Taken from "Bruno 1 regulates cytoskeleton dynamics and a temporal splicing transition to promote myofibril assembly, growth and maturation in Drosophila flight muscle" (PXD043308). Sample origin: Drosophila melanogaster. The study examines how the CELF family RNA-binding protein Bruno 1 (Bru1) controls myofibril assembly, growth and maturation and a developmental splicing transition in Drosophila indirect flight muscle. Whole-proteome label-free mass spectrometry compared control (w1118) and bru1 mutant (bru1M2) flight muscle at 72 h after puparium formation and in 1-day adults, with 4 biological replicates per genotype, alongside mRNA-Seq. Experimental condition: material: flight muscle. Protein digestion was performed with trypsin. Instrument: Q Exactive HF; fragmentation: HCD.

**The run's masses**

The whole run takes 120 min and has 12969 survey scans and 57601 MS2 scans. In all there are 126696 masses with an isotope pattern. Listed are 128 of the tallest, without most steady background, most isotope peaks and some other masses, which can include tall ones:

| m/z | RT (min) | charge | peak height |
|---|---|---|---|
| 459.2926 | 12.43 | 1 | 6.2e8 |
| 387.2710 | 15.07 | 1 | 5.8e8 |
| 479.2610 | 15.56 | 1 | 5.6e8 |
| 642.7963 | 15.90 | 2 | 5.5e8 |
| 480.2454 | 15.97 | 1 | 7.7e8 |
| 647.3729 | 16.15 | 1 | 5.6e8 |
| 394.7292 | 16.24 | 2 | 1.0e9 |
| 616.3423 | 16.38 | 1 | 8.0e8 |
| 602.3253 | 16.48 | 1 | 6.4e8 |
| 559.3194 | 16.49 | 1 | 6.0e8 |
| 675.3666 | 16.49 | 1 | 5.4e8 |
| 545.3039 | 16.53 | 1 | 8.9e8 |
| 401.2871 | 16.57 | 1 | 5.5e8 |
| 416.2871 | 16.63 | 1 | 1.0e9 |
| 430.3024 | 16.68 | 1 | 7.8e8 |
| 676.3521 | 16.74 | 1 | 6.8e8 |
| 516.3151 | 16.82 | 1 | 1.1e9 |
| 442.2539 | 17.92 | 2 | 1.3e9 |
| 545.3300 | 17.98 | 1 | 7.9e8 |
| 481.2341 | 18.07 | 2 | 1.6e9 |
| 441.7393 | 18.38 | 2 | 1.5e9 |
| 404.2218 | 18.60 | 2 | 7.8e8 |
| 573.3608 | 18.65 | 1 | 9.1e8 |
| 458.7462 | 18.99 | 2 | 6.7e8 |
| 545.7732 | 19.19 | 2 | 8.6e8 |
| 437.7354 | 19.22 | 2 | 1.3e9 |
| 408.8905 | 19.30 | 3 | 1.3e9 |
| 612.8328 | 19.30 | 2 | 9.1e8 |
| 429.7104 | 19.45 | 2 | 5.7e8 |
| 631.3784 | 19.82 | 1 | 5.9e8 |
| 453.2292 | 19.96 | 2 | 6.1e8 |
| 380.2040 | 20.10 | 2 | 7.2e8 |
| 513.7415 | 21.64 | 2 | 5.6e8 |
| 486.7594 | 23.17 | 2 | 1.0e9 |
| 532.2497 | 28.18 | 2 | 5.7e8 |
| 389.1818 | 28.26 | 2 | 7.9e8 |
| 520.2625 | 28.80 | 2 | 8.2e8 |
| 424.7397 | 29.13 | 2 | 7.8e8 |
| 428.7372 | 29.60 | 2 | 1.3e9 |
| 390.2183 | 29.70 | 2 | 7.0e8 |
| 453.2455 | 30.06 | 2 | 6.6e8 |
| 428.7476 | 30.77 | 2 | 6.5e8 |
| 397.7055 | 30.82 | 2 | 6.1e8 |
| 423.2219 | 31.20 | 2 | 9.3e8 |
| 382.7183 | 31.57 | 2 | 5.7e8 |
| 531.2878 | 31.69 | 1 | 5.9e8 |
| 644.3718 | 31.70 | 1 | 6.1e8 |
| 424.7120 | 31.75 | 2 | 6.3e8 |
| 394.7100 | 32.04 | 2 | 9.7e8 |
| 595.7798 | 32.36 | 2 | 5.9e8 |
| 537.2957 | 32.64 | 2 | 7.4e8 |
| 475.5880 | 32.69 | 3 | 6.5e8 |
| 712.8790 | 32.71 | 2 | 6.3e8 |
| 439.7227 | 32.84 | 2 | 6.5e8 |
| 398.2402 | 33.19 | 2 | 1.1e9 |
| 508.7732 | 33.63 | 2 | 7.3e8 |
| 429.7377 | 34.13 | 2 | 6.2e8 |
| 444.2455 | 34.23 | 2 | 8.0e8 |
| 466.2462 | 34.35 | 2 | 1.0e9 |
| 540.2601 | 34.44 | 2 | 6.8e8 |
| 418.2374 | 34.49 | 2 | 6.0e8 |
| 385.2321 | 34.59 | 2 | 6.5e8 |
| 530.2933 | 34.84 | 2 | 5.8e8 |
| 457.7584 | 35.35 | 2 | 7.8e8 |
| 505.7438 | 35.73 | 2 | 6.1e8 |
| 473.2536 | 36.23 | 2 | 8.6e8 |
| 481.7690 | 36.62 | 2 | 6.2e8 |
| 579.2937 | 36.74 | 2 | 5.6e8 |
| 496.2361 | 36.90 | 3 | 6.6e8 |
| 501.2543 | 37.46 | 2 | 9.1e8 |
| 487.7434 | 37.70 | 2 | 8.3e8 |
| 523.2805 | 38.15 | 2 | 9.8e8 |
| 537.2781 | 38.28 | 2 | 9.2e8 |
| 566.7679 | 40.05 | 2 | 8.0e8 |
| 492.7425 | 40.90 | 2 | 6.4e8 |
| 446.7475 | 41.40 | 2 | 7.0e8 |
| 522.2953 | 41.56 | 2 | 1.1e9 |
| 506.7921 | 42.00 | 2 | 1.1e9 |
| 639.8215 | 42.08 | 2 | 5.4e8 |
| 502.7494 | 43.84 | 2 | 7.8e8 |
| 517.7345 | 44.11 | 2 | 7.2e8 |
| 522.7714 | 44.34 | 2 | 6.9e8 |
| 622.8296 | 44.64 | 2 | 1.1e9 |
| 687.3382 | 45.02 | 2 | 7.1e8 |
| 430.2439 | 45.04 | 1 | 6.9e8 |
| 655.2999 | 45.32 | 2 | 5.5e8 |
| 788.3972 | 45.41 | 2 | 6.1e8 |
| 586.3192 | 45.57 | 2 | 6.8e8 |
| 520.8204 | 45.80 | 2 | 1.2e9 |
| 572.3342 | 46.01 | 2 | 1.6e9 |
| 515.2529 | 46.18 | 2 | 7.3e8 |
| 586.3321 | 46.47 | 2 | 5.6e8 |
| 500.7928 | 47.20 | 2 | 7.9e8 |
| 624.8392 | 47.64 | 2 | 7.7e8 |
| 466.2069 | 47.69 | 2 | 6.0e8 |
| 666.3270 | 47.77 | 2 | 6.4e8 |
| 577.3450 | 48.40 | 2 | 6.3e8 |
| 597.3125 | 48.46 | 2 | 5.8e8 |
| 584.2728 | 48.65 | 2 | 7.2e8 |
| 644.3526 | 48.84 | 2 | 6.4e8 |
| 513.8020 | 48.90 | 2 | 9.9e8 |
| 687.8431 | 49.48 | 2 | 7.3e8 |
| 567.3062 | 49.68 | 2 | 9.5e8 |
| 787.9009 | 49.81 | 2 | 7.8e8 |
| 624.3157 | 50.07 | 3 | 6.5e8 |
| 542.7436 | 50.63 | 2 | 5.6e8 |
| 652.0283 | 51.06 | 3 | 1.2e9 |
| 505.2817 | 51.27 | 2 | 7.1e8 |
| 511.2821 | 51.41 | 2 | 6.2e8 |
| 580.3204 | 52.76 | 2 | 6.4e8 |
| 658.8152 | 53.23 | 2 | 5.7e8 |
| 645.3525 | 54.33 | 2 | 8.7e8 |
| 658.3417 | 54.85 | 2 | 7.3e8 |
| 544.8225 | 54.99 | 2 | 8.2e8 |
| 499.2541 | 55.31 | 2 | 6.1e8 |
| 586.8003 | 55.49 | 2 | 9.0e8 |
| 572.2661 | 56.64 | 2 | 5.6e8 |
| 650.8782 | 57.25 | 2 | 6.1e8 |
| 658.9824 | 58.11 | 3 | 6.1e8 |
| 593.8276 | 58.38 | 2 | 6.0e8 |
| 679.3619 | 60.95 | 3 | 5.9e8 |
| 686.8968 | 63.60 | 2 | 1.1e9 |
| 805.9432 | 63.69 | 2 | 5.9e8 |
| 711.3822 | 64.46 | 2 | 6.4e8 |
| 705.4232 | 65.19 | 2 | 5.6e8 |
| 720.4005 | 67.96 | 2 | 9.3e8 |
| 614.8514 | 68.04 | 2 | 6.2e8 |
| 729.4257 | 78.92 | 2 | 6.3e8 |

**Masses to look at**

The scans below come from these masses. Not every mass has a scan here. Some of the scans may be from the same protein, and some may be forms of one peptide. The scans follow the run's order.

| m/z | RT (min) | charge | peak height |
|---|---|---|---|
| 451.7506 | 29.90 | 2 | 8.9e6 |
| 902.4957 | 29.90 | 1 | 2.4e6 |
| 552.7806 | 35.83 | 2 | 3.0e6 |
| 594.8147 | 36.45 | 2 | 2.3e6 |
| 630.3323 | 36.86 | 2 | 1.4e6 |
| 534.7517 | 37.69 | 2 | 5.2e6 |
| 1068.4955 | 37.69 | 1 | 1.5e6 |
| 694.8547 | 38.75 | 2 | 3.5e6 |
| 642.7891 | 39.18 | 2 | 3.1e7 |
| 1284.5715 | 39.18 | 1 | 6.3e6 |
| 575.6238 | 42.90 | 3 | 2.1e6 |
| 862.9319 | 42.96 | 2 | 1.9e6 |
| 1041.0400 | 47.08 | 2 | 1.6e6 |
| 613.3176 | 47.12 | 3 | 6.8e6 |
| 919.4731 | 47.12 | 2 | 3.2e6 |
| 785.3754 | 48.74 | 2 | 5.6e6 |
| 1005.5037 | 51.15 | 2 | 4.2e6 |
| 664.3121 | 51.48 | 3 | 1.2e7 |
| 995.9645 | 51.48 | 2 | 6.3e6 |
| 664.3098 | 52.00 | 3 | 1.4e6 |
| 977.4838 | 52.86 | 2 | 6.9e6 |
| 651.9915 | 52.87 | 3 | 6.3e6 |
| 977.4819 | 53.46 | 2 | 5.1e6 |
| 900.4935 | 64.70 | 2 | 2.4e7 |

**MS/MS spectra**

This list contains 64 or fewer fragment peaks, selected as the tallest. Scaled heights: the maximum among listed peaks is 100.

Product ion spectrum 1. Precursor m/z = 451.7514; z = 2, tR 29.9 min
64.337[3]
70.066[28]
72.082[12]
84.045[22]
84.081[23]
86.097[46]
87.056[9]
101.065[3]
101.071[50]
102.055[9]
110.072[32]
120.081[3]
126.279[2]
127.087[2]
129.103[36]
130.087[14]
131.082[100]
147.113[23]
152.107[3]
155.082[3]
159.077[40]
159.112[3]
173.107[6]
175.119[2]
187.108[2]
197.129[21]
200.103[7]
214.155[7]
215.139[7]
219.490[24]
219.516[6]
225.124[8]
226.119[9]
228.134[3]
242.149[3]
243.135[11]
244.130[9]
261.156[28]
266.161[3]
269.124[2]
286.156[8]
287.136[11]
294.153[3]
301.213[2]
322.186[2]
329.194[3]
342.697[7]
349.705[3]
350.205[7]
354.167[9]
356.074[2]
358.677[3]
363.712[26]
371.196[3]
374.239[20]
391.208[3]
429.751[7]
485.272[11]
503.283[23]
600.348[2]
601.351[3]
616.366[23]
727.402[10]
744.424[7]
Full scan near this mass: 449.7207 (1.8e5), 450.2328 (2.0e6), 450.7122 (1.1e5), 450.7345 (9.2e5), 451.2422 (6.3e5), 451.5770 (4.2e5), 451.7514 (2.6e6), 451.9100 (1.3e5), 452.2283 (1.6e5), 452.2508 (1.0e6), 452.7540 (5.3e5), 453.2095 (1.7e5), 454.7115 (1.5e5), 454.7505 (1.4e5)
Best hit: SAQIELNK, 99%
Annotated peaks:
84.045: Imm-E-18
84.081: Imm-K-17
86.097: Imm-L/I
87.056: Imm-N
101.071: Imm-Q
102.055: Imm-E
129.103: y1-18
130.087: y1-17
131.082: a2
147.113: y1
159.077: b2
200.103: internal-AQ
214.155: internal-QI-28
215.139: internal-IE-28
225.124: internal-IE-18
228.134: internal-LN
242.149: internal-QI
243.135: internal-IE
244.130: y2-17
261.156: y2
269.124: b3-18
287.136: b3
363.712: y6-18^2
374.239: y3
485.272: y4-18
503.283: y4
616.366: y5
727.402: y6-17
744.424: y6

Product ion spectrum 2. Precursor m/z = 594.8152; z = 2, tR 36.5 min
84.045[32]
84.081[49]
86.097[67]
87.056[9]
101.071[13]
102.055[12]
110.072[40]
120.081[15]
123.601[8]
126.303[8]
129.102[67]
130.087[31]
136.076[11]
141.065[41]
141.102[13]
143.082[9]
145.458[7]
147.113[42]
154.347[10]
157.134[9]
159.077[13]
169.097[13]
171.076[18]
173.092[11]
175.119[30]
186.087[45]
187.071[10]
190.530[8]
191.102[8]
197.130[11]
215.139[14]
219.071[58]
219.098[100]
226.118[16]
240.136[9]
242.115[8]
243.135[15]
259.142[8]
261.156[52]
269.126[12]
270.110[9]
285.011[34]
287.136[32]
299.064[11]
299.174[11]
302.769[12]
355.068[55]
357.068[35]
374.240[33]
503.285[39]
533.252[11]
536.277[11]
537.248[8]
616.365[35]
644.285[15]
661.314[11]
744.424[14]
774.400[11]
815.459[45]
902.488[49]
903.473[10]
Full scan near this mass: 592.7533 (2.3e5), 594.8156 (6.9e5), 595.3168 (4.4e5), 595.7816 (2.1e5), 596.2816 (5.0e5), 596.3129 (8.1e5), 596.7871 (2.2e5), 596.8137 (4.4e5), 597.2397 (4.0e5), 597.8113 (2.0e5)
Compared with scan 1, this peptide measures about 286.13 Da heavier. Shared peaks include that scan's y1, y2, y3, y4, y5 and y6.
Best hit: GGATSAQIELNK, 99%
Annotated peaks:
84.045: Imm-E-18
84.081: Imm-K-17
86.097: Imm-L/I
87.056: a2
101.071: Imm-Q
102.055: Imm-E
129.102: y1-18
130.087: y1-17
147.113: y1
186.087: b3
261.156: y2
269.126: b4-18
287.136: b4
374.240: y3
503.285: y4
616.365: y5
744.424: y6
815.459: y7
902.488: y8

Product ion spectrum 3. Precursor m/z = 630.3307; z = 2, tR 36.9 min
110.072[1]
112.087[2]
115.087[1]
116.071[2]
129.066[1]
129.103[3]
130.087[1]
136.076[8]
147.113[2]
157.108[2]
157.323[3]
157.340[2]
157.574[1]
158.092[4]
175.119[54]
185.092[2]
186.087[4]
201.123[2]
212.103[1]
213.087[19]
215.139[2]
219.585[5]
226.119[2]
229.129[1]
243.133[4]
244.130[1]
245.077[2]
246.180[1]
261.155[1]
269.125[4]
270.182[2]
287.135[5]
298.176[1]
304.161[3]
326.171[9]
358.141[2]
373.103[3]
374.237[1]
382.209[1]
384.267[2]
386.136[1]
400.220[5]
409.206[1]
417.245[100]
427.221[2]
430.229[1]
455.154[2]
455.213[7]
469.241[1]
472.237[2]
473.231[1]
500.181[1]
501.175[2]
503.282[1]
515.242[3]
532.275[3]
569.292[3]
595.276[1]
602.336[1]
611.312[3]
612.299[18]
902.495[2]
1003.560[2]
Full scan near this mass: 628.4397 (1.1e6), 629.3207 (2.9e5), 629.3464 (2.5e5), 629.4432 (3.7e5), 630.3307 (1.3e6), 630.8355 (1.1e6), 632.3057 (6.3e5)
Compared with scan 2, the neutral mass is about 71.03 Da heavier. Shared peaks include scan 2's y1, y2, y3, y4 and y8.
Best hit: AGGATSAQIELNK, 85%
Annotated peaks:
129.066: b2
129.103: y1-18
130.087: y1-17
147.113: y1
158.092: a3
186.087: b3
244.130: y2-17
261.155: y2
374.237: y3
503.282: y4
902.495: y8

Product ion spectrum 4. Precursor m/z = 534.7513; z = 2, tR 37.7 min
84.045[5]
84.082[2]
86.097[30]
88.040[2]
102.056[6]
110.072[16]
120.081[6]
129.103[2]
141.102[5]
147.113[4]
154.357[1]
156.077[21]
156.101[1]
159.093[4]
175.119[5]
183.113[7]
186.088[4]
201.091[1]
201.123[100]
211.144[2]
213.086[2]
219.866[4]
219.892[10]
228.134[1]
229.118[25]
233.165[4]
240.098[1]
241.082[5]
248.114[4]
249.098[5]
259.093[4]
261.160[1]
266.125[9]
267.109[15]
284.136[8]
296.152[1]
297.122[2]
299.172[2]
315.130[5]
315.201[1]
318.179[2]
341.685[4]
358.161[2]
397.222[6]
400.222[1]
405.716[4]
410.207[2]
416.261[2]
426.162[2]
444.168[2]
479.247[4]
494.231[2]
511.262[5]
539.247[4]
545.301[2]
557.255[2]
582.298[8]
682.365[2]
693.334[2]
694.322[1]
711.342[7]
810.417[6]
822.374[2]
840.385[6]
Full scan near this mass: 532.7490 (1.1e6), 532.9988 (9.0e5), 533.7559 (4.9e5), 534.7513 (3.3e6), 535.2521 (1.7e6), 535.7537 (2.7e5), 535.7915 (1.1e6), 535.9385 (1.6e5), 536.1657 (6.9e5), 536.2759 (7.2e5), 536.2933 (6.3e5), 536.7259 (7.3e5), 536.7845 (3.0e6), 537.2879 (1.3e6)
Best hit: DLEEANIQH, 99%
Annotated peaks:
84.045: Imm-E-18
86.097: Imm-L/I
88.040: a1
102.056: Imm-E
110.072: Imm-H
156.077: y1
186.088: internal-AN
201.123: a2
228.134: internal-NI
229.118: b2
241.082: internal-EE-18
259.093: internal-EE
266.125: y2-18
267.109: y2-17
284.136: y2
297.122: internal-EAN-18
299.172: internal-ANI
315.130: internal-EAN
358.161: b3
397.222: y3
494.231: y4-17
511.262: y4
582.298: y5
693.334: y6-18
694.322: y6-17
711.342: y6
822.374: y7-18
840.385: y7

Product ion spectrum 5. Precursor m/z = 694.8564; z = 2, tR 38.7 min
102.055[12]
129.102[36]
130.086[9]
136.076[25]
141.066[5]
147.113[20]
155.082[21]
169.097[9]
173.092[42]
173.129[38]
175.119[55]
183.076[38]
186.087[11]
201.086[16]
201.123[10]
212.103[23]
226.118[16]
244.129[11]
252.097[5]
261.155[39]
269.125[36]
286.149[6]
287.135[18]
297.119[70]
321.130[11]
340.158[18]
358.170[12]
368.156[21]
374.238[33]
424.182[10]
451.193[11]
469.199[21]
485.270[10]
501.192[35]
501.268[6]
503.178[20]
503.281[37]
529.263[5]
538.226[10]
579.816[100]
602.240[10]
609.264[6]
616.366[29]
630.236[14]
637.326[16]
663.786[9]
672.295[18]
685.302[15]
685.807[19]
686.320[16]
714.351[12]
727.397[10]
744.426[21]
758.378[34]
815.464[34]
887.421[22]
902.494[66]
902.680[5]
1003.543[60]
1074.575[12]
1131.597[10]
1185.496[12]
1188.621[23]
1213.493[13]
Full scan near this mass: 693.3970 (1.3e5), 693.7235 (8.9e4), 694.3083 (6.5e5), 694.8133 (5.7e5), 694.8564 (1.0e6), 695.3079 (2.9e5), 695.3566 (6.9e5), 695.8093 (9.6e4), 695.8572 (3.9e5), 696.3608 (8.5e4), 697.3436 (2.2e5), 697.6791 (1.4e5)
Relative to scan 3, this peptide measures about 129.05 Da heavier. Recurring here: that scan's y1, y2, y3, y4 and y8.
Best hit: EAGGATSAQIELNK, 99%
Annotated peaks:
102.055: a1
129.102: y1-18
130.086: y1-17
147.113: y1
173.092: a2
183.076: b2-18
186.087: internal-AGG
201.086: b2
244.129: y2-17
261.155: y2
269.125: internal-SAQ-18
287.135: internal-SAQ
297.119: b4-18
368.156: b5-18
374.238: y3
469.199: b6-18
485.270: y4-18
503.281: y4
616.366: y5
727.397: y6-17
744.426: y6
815.464: y7
902.494: y8
1003.543: y9
1074.575: y10
1131.597: y11
1188.621: y12

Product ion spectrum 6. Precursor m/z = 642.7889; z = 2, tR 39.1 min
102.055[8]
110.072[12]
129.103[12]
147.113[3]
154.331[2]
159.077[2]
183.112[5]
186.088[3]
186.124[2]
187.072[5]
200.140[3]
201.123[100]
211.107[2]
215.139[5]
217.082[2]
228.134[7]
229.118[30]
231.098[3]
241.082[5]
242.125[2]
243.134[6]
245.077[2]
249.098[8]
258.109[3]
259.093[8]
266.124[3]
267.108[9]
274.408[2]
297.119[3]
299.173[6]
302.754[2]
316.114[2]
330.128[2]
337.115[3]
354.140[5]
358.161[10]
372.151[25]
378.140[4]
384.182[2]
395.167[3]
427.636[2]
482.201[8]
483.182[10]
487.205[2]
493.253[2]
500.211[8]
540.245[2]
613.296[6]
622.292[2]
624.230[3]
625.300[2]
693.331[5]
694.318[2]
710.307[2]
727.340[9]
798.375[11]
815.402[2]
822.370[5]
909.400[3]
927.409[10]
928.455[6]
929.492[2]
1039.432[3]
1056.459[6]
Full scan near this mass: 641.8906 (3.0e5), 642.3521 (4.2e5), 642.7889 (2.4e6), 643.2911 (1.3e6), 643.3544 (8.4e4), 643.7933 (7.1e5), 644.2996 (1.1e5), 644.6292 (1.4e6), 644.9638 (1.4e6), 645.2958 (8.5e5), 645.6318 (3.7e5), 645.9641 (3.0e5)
Compared with scan 4, this peptide measures about 216.08 Da heavier. Shared peaks include that scan's b2 and b3. Moved by the same mass: that scan's y1 to 372.151 (y3 here), y2 to 500.211 (y4 here), y3 to 613.296 (y5 here), y4 to 727.340 (y6 here), y5 to 798.375 (y7 here).
Best hit: DLEEANIQHES, 99%
Annotated peaks:
102.055: Imm-E
110.072: Imm-H
186.088: internal-AN
200.140: internal-NI-28
201.123: a2
211.107: b2-18
215.139: internal-LE-28
217.082: y2-18
228.134: internal-NI
229.118: b2
231.098: internal-EE-28
241.082: internal-EE-18
243.134: internal-LE
249.098: internal-HE-18
259.093: internal-EE
266.124: internal-QH
267.108: internal-HE
299.173: internal-ANI
330.128: internal-EEA
354.140: y3-18
358.161: b3
372.151: y3
395.167: internal-QHE
482.201: y4-18
483.182: y4-17
487.205: b4
493.253: internal-NIQH
500.211: y4
613.296: y5
710.307: y6-17
727.340: y6
798.375: y7
909.400: y8-18
927.409: y8
1039.432: y9-17
1056.459: y9

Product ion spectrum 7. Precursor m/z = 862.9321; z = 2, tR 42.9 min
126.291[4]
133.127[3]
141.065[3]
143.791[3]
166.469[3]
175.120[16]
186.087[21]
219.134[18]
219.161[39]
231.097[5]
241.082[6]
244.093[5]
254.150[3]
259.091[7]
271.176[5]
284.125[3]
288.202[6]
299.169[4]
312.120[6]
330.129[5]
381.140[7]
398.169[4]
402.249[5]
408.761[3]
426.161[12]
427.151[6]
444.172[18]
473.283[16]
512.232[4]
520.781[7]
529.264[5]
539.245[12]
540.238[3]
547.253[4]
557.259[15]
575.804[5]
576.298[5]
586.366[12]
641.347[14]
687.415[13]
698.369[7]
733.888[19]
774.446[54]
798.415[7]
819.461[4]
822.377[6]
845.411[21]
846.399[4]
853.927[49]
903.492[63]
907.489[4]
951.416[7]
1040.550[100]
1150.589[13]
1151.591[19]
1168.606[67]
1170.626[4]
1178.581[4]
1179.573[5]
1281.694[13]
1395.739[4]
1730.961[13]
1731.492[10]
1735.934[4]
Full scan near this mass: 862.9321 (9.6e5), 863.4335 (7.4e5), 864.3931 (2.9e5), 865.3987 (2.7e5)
Best hit: EEANIQHESTLANLR, 99%
Annotated peaks:
175.120: y1
186.087: internal-AN
231.097: a2
241.082: b2-18
259.091: b2
271.176: y2-17
288.202: y2
299.169: internal-ANI
312.120: b3-18
330.129: b3
402.249: y3
426.161: b4-18
427.151: b4-17
444.172: b4
473.283: y4
520.781: y9^2
529.264: a5
539.245: b5-18
540.238: b5-17
557.259: b5
575.804: y10-18^2
576.298: y10-17^2
586.366: y5
641.347: y11^2
687.415: y6
698.369: y12^2
733.888: y13^2
774.446: y7
798.415: y14^2
822.377: b7
853.927: prec-18^2
903.492: y8
951.416: b8
1040.550: y9
1150.589: y10-18
1151.591: y10-17
1168.606: y10
1281.694: y11
1395.739: y12

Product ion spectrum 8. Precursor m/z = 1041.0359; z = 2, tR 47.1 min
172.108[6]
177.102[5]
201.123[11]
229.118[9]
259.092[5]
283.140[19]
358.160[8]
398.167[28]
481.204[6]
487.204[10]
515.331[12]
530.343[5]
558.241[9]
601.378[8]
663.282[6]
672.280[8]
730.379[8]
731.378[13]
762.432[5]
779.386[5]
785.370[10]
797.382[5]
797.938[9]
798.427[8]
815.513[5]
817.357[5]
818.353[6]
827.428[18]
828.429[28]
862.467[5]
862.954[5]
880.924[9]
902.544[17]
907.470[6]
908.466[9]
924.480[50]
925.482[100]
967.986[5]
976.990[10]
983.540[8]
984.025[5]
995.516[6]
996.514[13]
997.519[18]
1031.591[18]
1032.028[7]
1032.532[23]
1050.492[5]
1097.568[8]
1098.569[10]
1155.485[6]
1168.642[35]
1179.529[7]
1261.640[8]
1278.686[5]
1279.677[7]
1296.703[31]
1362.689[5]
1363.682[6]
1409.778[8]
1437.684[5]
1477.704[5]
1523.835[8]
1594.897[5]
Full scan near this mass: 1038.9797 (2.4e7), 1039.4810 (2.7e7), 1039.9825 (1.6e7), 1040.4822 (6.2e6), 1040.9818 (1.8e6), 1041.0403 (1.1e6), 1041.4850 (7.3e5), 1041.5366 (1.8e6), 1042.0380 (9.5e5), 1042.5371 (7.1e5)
Against scan 6, this peptide measures about 796.49 Da heavier. Recurring here: that scan's b2, b3 and b4. Shifted by that mass: that scan's y3 to 1168.642 (y10 here), y4 to 1296.703 (y11 here), y5 to 1409.778 (y12 here), y6 to 1523.835 (y13 here).
Best hit: DLEEANIQHESTLANLRK, 99%
Annotated peaks:
201.123: a2
229.118: b2
358.160: b3
487.204: b4
530.343: y4
558.241: b5
601.378: y5
672.280: b6
785.370: b7
797.938: y14^2
815.513: y7
862.467: y15^2
880.924: b16-18^2
902.544: y8
967.986: b17^2
1031.591: y9
1032.028: prec-18^2
1032.532: prec-17^2
1050.492: b9
1168.642: y10
1179.529: b10
1278.686: y11-18
1279.677: y11-17
1296.703: y11
1409.778: y12
1523.835: y13

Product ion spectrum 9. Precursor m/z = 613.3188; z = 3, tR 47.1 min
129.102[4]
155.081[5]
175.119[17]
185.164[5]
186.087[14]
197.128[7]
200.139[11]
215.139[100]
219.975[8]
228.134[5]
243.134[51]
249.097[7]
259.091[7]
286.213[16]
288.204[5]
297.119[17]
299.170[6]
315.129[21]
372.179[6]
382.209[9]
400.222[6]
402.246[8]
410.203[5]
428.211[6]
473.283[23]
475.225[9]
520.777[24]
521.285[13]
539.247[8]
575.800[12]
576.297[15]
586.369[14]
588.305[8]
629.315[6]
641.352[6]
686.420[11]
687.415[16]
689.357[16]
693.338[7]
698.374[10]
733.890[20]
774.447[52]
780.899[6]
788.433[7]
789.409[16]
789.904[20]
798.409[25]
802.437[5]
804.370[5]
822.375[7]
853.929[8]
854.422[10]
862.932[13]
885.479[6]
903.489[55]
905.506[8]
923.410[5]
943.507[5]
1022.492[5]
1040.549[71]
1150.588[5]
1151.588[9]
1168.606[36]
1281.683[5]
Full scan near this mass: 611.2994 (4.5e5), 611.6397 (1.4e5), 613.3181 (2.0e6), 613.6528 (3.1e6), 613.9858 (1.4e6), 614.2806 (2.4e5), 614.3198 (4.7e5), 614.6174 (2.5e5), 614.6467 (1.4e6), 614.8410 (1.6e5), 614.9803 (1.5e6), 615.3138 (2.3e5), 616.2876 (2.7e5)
Relative to scan 7, this peptide measures about 113.08 Da heavier. Recurring here: that scan's y8, y9, y9^2, y10, y11, y11^2, y12^2 and y13^2. Moved by the same mass: scan 7's b2 to 372.179 (b3 here).
Best hit: LEEANIQHESTLANLR, 99%
Annotated peaks:
175.119: y1
186.087: internal-AN
200.139: internal-NI-28
215.139: a2
228.134: internal-NI
243.134: b2
259.091: internal-EE
288.204: y2
297.119: internal-EAN-18
299.170: internal-ANI
315.129: internal-EAN
372.179: b3
400.222: internal-TLAN
402.246: y3
428.211: internal-EANI
473.283: y4
520.777: y9^2
539.247: b5-18
575.800: y10-18^2
576.297: y10-17^2
586.369: y5
641.352: y11^2
687.415: y6
698.374: y12^2
733.890: y13^2
774.447: y7
789.409: y14-18^2
789.904: y14-17^2
853.929: y15-18^2
854.422: y15-17^2
862.932: y15^2
885.479: y8-18
903.489: y8
1040.549: y9
1150.588: y10-18
1151.588: y10-17
1168.606: y10
1281.683: y11

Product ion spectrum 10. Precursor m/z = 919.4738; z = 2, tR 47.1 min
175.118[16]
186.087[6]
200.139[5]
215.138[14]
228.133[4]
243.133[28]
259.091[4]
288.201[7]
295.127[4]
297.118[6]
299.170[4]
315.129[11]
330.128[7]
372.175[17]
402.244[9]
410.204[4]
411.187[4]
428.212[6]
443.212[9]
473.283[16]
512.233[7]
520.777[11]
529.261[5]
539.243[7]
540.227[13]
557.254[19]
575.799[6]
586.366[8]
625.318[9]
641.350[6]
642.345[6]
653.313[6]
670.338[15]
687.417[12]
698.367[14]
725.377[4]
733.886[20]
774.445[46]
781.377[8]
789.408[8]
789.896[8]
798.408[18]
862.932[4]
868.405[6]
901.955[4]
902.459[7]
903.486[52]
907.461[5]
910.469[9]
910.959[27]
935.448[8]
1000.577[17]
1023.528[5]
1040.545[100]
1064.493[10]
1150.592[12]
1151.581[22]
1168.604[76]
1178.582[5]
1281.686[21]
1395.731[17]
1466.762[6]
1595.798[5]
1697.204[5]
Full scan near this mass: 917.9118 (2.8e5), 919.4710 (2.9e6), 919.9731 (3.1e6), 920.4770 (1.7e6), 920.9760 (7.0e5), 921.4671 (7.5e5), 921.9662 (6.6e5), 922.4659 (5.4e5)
The same neutral mass as scan 9, at another charge and at about the same time. Shared peaks include that scan's y9, y9^2, y10, y11, y11^2, y12^2, y13^2 and y15^2.
Best hit: LEEANIQHESTLANLR, 99%
Annotated peaks:
175.118: y1
186.087: internal-AN
200.139: internal-NI-28
215.138: a2
228.133: internal-NI
243.133: b2
259.091: internal-EE
288.201: y2
297.118: internal-EAN-18
299.170: internal-ANI
315.129: internal-EAN
330.128: internal-EEA
372.175: b3
402.244: y3
428.212: internal-EANI
443.212: b4
473.283: y4
520.777: y9^2
529.261: a5
539.243: b5-18
540.227: b5-17
557.254: b5
575.799: y10-18^2
586.366: y5
641.350: y11^2
642.345: a6
653.313: b6-17
670.338: b6
687.417: y6
698.367: y12^2
725.377: y13-17^2
733.886: y13^2
774.445: y7
781.377: b7-17
789.408: y14-18^2
789.896: y14-17^2
862.932: y15^2
903.486: y8
907.461: a8
910.469: prec-18^2
910.959: prec-17^2
935.448: b8
1023.528: y9-17
1040.545: y9
1064.493: b9
1150.592: y10-18
1151.581: y10-17
1168.604: y10
1281.686: y11
1395.731: y12
1466.762: y13
1595.798: y14

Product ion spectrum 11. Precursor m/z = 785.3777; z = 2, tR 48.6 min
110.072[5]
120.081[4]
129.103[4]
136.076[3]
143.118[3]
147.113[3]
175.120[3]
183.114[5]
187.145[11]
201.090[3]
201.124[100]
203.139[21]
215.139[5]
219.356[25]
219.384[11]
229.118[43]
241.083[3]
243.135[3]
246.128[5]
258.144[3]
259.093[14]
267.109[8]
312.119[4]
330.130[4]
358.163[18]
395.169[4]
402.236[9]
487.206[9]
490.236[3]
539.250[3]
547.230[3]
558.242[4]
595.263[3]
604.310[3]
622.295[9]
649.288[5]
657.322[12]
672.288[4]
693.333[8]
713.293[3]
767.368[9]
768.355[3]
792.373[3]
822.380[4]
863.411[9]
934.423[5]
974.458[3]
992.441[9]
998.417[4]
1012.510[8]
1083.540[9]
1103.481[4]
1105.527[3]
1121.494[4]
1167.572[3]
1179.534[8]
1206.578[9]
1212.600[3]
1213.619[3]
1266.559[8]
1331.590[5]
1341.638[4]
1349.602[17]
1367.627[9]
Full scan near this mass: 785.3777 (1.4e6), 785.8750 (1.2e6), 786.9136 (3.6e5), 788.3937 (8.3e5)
Against scan 6, this peptide measures about 285.18 Da heavier. The peaks in common include that scan's b2, b3 and b4. Shifted by that mass: that scan's y3 to 657.322 (y6 here), y6 to 1012.510 (y9 here), y7 to 1083.540 (y10 here), y8 to 1212.600 (y11 here), y9 to 1341.638 (y12 here).
Best hit: DLEEANIQHESTLA, 99%
Annotated peaks:
110.072: Imm-H
187.145: internal-TL-28
201.124: a2
203.139: y2
215.139: internal-TL
229.118: b2
241.083: internal-EE-18
243.135: internal-LE
259.093: internal-EE
267.109: internal-HE
312.119: internal-EEA-18
330.130: internal-EEA
358.163: b3
395.169: internal-QHE
487.206: b4
558.242: b5
657.322: y6
672.288: b6
767.368: b7-18
768.355: b7-17
1012.510: y9
1083.540: y10
1179.534: b10
1212.600: y11
1266.559: b11
1341.638: y12
1349.602: b12-18
1367.627: b12

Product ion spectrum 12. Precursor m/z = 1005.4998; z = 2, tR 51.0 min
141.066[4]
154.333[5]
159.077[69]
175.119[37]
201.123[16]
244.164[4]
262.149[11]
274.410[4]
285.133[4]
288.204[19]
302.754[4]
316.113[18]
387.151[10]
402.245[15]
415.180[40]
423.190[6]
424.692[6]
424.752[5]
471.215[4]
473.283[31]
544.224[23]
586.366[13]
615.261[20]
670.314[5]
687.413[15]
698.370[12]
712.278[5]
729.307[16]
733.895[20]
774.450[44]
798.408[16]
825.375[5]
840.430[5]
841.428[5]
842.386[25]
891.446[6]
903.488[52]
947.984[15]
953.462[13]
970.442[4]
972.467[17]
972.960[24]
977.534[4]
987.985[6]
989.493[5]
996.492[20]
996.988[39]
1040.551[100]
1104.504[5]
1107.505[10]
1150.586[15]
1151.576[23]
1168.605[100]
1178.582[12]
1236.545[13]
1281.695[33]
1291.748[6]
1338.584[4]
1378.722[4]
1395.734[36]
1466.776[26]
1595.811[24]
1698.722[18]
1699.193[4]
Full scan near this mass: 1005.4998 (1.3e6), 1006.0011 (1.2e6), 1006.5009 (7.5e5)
Best hit: none found

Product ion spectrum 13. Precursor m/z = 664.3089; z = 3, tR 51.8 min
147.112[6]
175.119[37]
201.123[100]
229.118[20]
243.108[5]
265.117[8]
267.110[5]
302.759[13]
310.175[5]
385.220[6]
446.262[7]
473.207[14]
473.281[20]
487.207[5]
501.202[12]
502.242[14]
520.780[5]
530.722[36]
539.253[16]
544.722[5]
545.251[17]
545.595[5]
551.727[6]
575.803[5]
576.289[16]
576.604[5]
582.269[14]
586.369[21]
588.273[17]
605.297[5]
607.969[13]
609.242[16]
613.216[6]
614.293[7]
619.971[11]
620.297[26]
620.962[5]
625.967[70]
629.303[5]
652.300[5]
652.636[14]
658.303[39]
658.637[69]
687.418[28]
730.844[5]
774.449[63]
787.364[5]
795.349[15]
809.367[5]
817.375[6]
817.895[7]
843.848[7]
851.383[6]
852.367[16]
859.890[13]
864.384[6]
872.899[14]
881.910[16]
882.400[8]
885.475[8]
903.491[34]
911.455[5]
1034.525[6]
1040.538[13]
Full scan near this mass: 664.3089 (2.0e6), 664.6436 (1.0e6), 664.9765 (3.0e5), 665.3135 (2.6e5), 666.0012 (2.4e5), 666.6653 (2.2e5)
Relative to scan 9, the neutral mass is about 152.97 Da heavier. Shared peaks include that scan's y1, y4, y5, y6, y7, y8 and y9^2.
Best hit: DLEEANIQHESTLANLR plus a calcium ion in place of two protons (+37.947 Da), site not determined, 90%
Annotated peaks:
175.119: y1
201.123: a2
229.118: b2
267.110: internal-HE
385.220: y3-17
473.281: y4
520.780: y9^2
544.722: b9^2
575.803: y10-18^2
576.289: y10-17^2
586.369: y5
588.273: y15^3
609.242: b10^2
625.967: y16^3
658.303: prec-18^3
658.637: prec-17^3
687.418: y6
774.449: y7
795.349: b14^2
843.848: b15-17^2
852.367: b15^2
872.899: y15-18^2
881.910: y15^2
885.475: y8-18
903.491: y8

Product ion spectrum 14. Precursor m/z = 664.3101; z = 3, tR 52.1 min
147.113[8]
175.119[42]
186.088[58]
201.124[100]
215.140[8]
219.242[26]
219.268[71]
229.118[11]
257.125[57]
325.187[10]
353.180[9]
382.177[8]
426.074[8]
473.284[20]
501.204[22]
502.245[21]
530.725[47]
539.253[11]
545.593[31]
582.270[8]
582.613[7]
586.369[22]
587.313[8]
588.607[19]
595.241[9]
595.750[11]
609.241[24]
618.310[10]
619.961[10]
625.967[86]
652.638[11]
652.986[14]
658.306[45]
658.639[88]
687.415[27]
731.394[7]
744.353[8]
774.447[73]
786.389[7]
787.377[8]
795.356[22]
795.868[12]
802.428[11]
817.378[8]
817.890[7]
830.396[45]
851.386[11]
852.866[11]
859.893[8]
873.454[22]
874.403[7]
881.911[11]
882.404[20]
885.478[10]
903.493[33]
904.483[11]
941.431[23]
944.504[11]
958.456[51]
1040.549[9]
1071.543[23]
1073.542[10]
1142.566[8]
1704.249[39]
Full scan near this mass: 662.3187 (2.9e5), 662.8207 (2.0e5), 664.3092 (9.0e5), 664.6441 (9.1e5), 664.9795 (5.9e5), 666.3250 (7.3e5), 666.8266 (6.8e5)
The same precursor as scan 13 and at about the same time. The peaks in common include that scan's y1, y4, y5, y6, y7, y8, y15^2 and y16^3.
Best hit: DLEEANIQHESTLANLR and a calcium ion in place of two protons (+37.947 Da), position not fixed by the fragments, 90%
Annotated peaks:
175.119: y1
201.124: a2
229.118: b2
473.284: y4
586.369: y5
609.241: b10^2
625.967: y16^3
658.306: prec-18^3
658.639: prec-17^3
687.415: y6
774.447: y7
817.378: y14^2
881.911: y15^2
885.478: y8-18
903.493: y8
1040.549: y9

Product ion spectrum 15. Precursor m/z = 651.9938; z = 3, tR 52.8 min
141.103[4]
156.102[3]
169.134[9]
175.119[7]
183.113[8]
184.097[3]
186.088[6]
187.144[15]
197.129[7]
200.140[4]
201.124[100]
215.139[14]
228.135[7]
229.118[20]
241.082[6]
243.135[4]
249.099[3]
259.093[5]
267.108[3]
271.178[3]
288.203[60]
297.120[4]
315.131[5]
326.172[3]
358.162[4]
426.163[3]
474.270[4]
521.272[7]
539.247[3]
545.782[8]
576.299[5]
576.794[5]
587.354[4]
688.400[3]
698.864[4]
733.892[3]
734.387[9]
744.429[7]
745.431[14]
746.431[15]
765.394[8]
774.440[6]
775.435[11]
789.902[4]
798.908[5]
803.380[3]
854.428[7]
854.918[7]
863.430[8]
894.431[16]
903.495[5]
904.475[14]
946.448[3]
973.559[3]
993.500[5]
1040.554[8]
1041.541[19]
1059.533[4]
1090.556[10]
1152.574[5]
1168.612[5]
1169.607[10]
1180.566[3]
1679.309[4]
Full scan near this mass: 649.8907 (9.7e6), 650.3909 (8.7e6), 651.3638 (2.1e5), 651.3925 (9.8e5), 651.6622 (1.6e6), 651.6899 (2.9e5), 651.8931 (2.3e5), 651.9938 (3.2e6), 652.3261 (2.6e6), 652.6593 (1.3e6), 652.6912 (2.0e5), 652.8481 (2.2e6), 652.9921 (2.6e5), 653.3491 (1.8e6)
Relative to scan 13, the neutral mass is about 36.95 Da lighter. Recurring here: scan 13's b2 and y1. Shifted by that mass, divided by the ion's charge: scan 13's y15^2 to 863.430.
Best hit: DLEEANIQHESTLAN[Deamidated]LR, 90%
Annotated peaks:
175.119: y1
186.088: internal-AN
187.144: internal-TL-28
197.129: internal-TL-18
200.140: internal-NI-28
201.124: a2
215.139: internal-TL
228.135: internal-NI
229.118: b2
241.082: internal-EE-18
243.135: internal-LE
249.099: internal-HE-18
259.093: internal-EE
267.108: internal-HE
271.178: y2-17
288.203: y2
297.120: internal-EAN-18
315.131: internal-EAN
358.162: b3
474.270: y4
521.272: y9^2
576.299: y10-18^2
576.794: y10-17^2
587.354: y5
688.400: y6
698.864: y12^2
734.387: y13^2
775.435: y7
789.902: y14-18^2
798.908: y14^2
854.428: y15-18^2
854.918: y15-17^2
863.430: y15^2
904.475: y8
1041.541: y9
1152.574: y10-17
1169.607: y10

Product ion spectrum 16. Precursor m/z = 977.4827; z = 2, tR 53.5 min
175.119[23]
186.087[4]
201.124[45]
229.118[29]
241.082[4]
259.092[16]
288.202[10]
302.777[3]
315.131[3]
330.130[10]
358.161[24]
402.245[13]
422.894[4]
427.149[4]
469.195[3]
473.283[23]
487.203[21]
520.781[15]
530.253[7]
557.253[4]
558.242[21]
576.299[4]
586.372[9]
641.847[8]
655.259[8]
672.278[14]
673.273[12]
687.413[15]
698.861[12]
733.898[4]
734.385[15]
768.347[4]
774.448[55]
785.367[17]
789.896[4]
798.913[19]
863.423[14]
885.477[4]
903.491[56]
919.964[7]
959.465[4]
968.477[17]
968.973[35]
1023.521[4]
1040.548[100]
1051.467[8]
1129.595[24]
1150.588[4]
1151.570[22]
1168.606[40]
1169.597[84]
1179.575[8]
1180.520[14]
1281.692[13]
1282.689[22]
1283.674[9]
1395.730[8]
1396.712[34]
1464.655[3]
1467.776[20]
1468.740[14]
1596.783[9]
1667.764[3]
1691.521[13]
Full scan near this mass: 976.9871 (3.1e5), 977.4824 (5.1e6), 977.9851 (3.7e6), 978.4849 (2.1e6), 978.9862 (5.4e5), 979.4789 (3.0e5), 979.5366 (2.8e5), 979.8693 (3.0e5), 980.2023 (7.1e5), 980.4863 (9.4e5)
The same neutral mass as scan 15, in a different charge state. A modification may sit on another residue here, which would move the fragments between the two sites. The peaks in common include scan 15's b3, y1, y2, y10, y12^2, y13^2, y14^2 and y15^2.
Best hit: DLEEANIQ[Deamidated]HESTLANLR, 55%; or DLEEAN[Deamidated]IQHESTLANLR, 40%
Annotated peaks (first sequence):
175.119: y1
186.087: internal-AN
201.124: a2
229.118: b2
241.082: internal-EE-18
259.092: internal-EE
288.202: y2
315.131: internal-EAN
330.130: internal-EEA
358.161: b3
402.245: y3
469.195: b4-18
473.283: y4
487.203: b4
520.781: y9^2
558.242: b5
576.299: y10-18^2
586.372: y5
641.847: y11^2
655.259: b6-17
672.278: b6
687.413: y6
698.861: y12^2
734.385: y13^2
768.347: b7-17
774.448: y7
785.367: b7
789.896: y14-18^2
798.913: y14^2
863.423: y15^2
885.477: y8-18
903.491: y8
919.964: y16^2
968.477: prec-18^2
968.973: prec-17^2
1023.521: y9-17
1040.548: y9
1051.467: b9
1151.570: y10-18
1169.597: y10
1180.520: b10
1282.689: y11
1396.712: y12
1464.655: b13-17
1467.776: y13
1596.783: y14

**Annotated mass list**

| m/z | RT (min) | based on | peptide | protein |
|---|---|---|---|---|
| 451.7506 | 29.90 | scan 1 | SAQIELNK | Mhc |
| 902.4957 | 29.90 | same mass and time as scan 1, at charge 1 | SAQIELNK | Mhc |
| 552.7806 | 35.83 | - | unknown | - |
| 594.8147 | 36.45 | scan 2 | GGATSAQIELNK | Mhc |
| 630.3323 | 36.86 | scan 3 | AGGATSAQIELNK | Mhc |
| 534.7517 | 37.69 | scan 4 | DLEEANIQH | Mhc |
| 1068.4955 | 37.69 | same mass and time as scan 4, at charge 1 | DLEEANIQH | Mhc |
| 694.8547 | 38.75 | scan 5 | EAGGATSAQIELNK | Mhc |
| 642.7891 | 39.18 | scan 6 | DLEEANIQHES | Mhc |
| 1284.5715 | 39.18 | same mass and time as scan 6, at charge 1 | DLEEANIQHES | Mhc |
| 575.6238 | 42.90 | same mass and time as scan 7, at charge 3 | EEANIQHESTLANLR | Mhc |
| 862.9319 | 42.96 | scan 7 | EEANIQHESTLANLR | Mhc |
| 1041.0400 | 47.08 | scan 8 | DLEEANIQHESTLANLRK | Mhc |
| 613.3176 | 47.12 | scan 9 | LEEANIQHESTLANLR | Mhc |
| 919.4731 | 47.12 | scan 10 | LEEANIQHESTLANLR | Mhc |
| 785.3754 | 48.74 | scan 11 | DLEEANIQHESTLA | Mhc |
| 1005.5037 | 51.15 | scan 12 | unknown | - |
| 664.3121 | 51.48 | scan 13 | DLEEANIQHESTLANLR with a calcium ion in place of two protons (+37.947 Da); the site is not settled | Mhc |
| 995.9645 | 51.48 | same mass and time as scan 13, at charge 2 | DLEEANIQHESTLANLR and a calcium ion in place of two protons (+37.947 Da), position not fixed by the fragments | Mhc |
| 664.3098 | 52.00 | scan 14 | DLEEANIQHESTLANLR plus a calcium ion in place of two protons (+37.947 Da), site not determined | Mhc |
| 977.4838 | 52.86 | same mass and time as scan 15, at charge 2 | DLEEANIQHESTLAN[Deamidated]LR | Mhc |
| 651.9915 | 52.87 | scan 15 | DLEEANIQHESTLAN[Deamidated]LR | Mhc |
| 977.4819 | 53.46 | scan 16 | DLEEANIQ[Deamidated]HESTLANLR (site uncertain) | Mhc |
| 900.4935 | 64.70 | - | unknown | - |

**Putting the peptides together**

- Scans 1, 2, 3, 4, 5, 6, 7, 8, 9, 10, 11, 13, 14, 15 and 16: 11 peptides of Myosin heavy chain, muscle (Mhc, P05661). These scans cover residues 1151-1164 and 1176-1193 of its 1962 residues.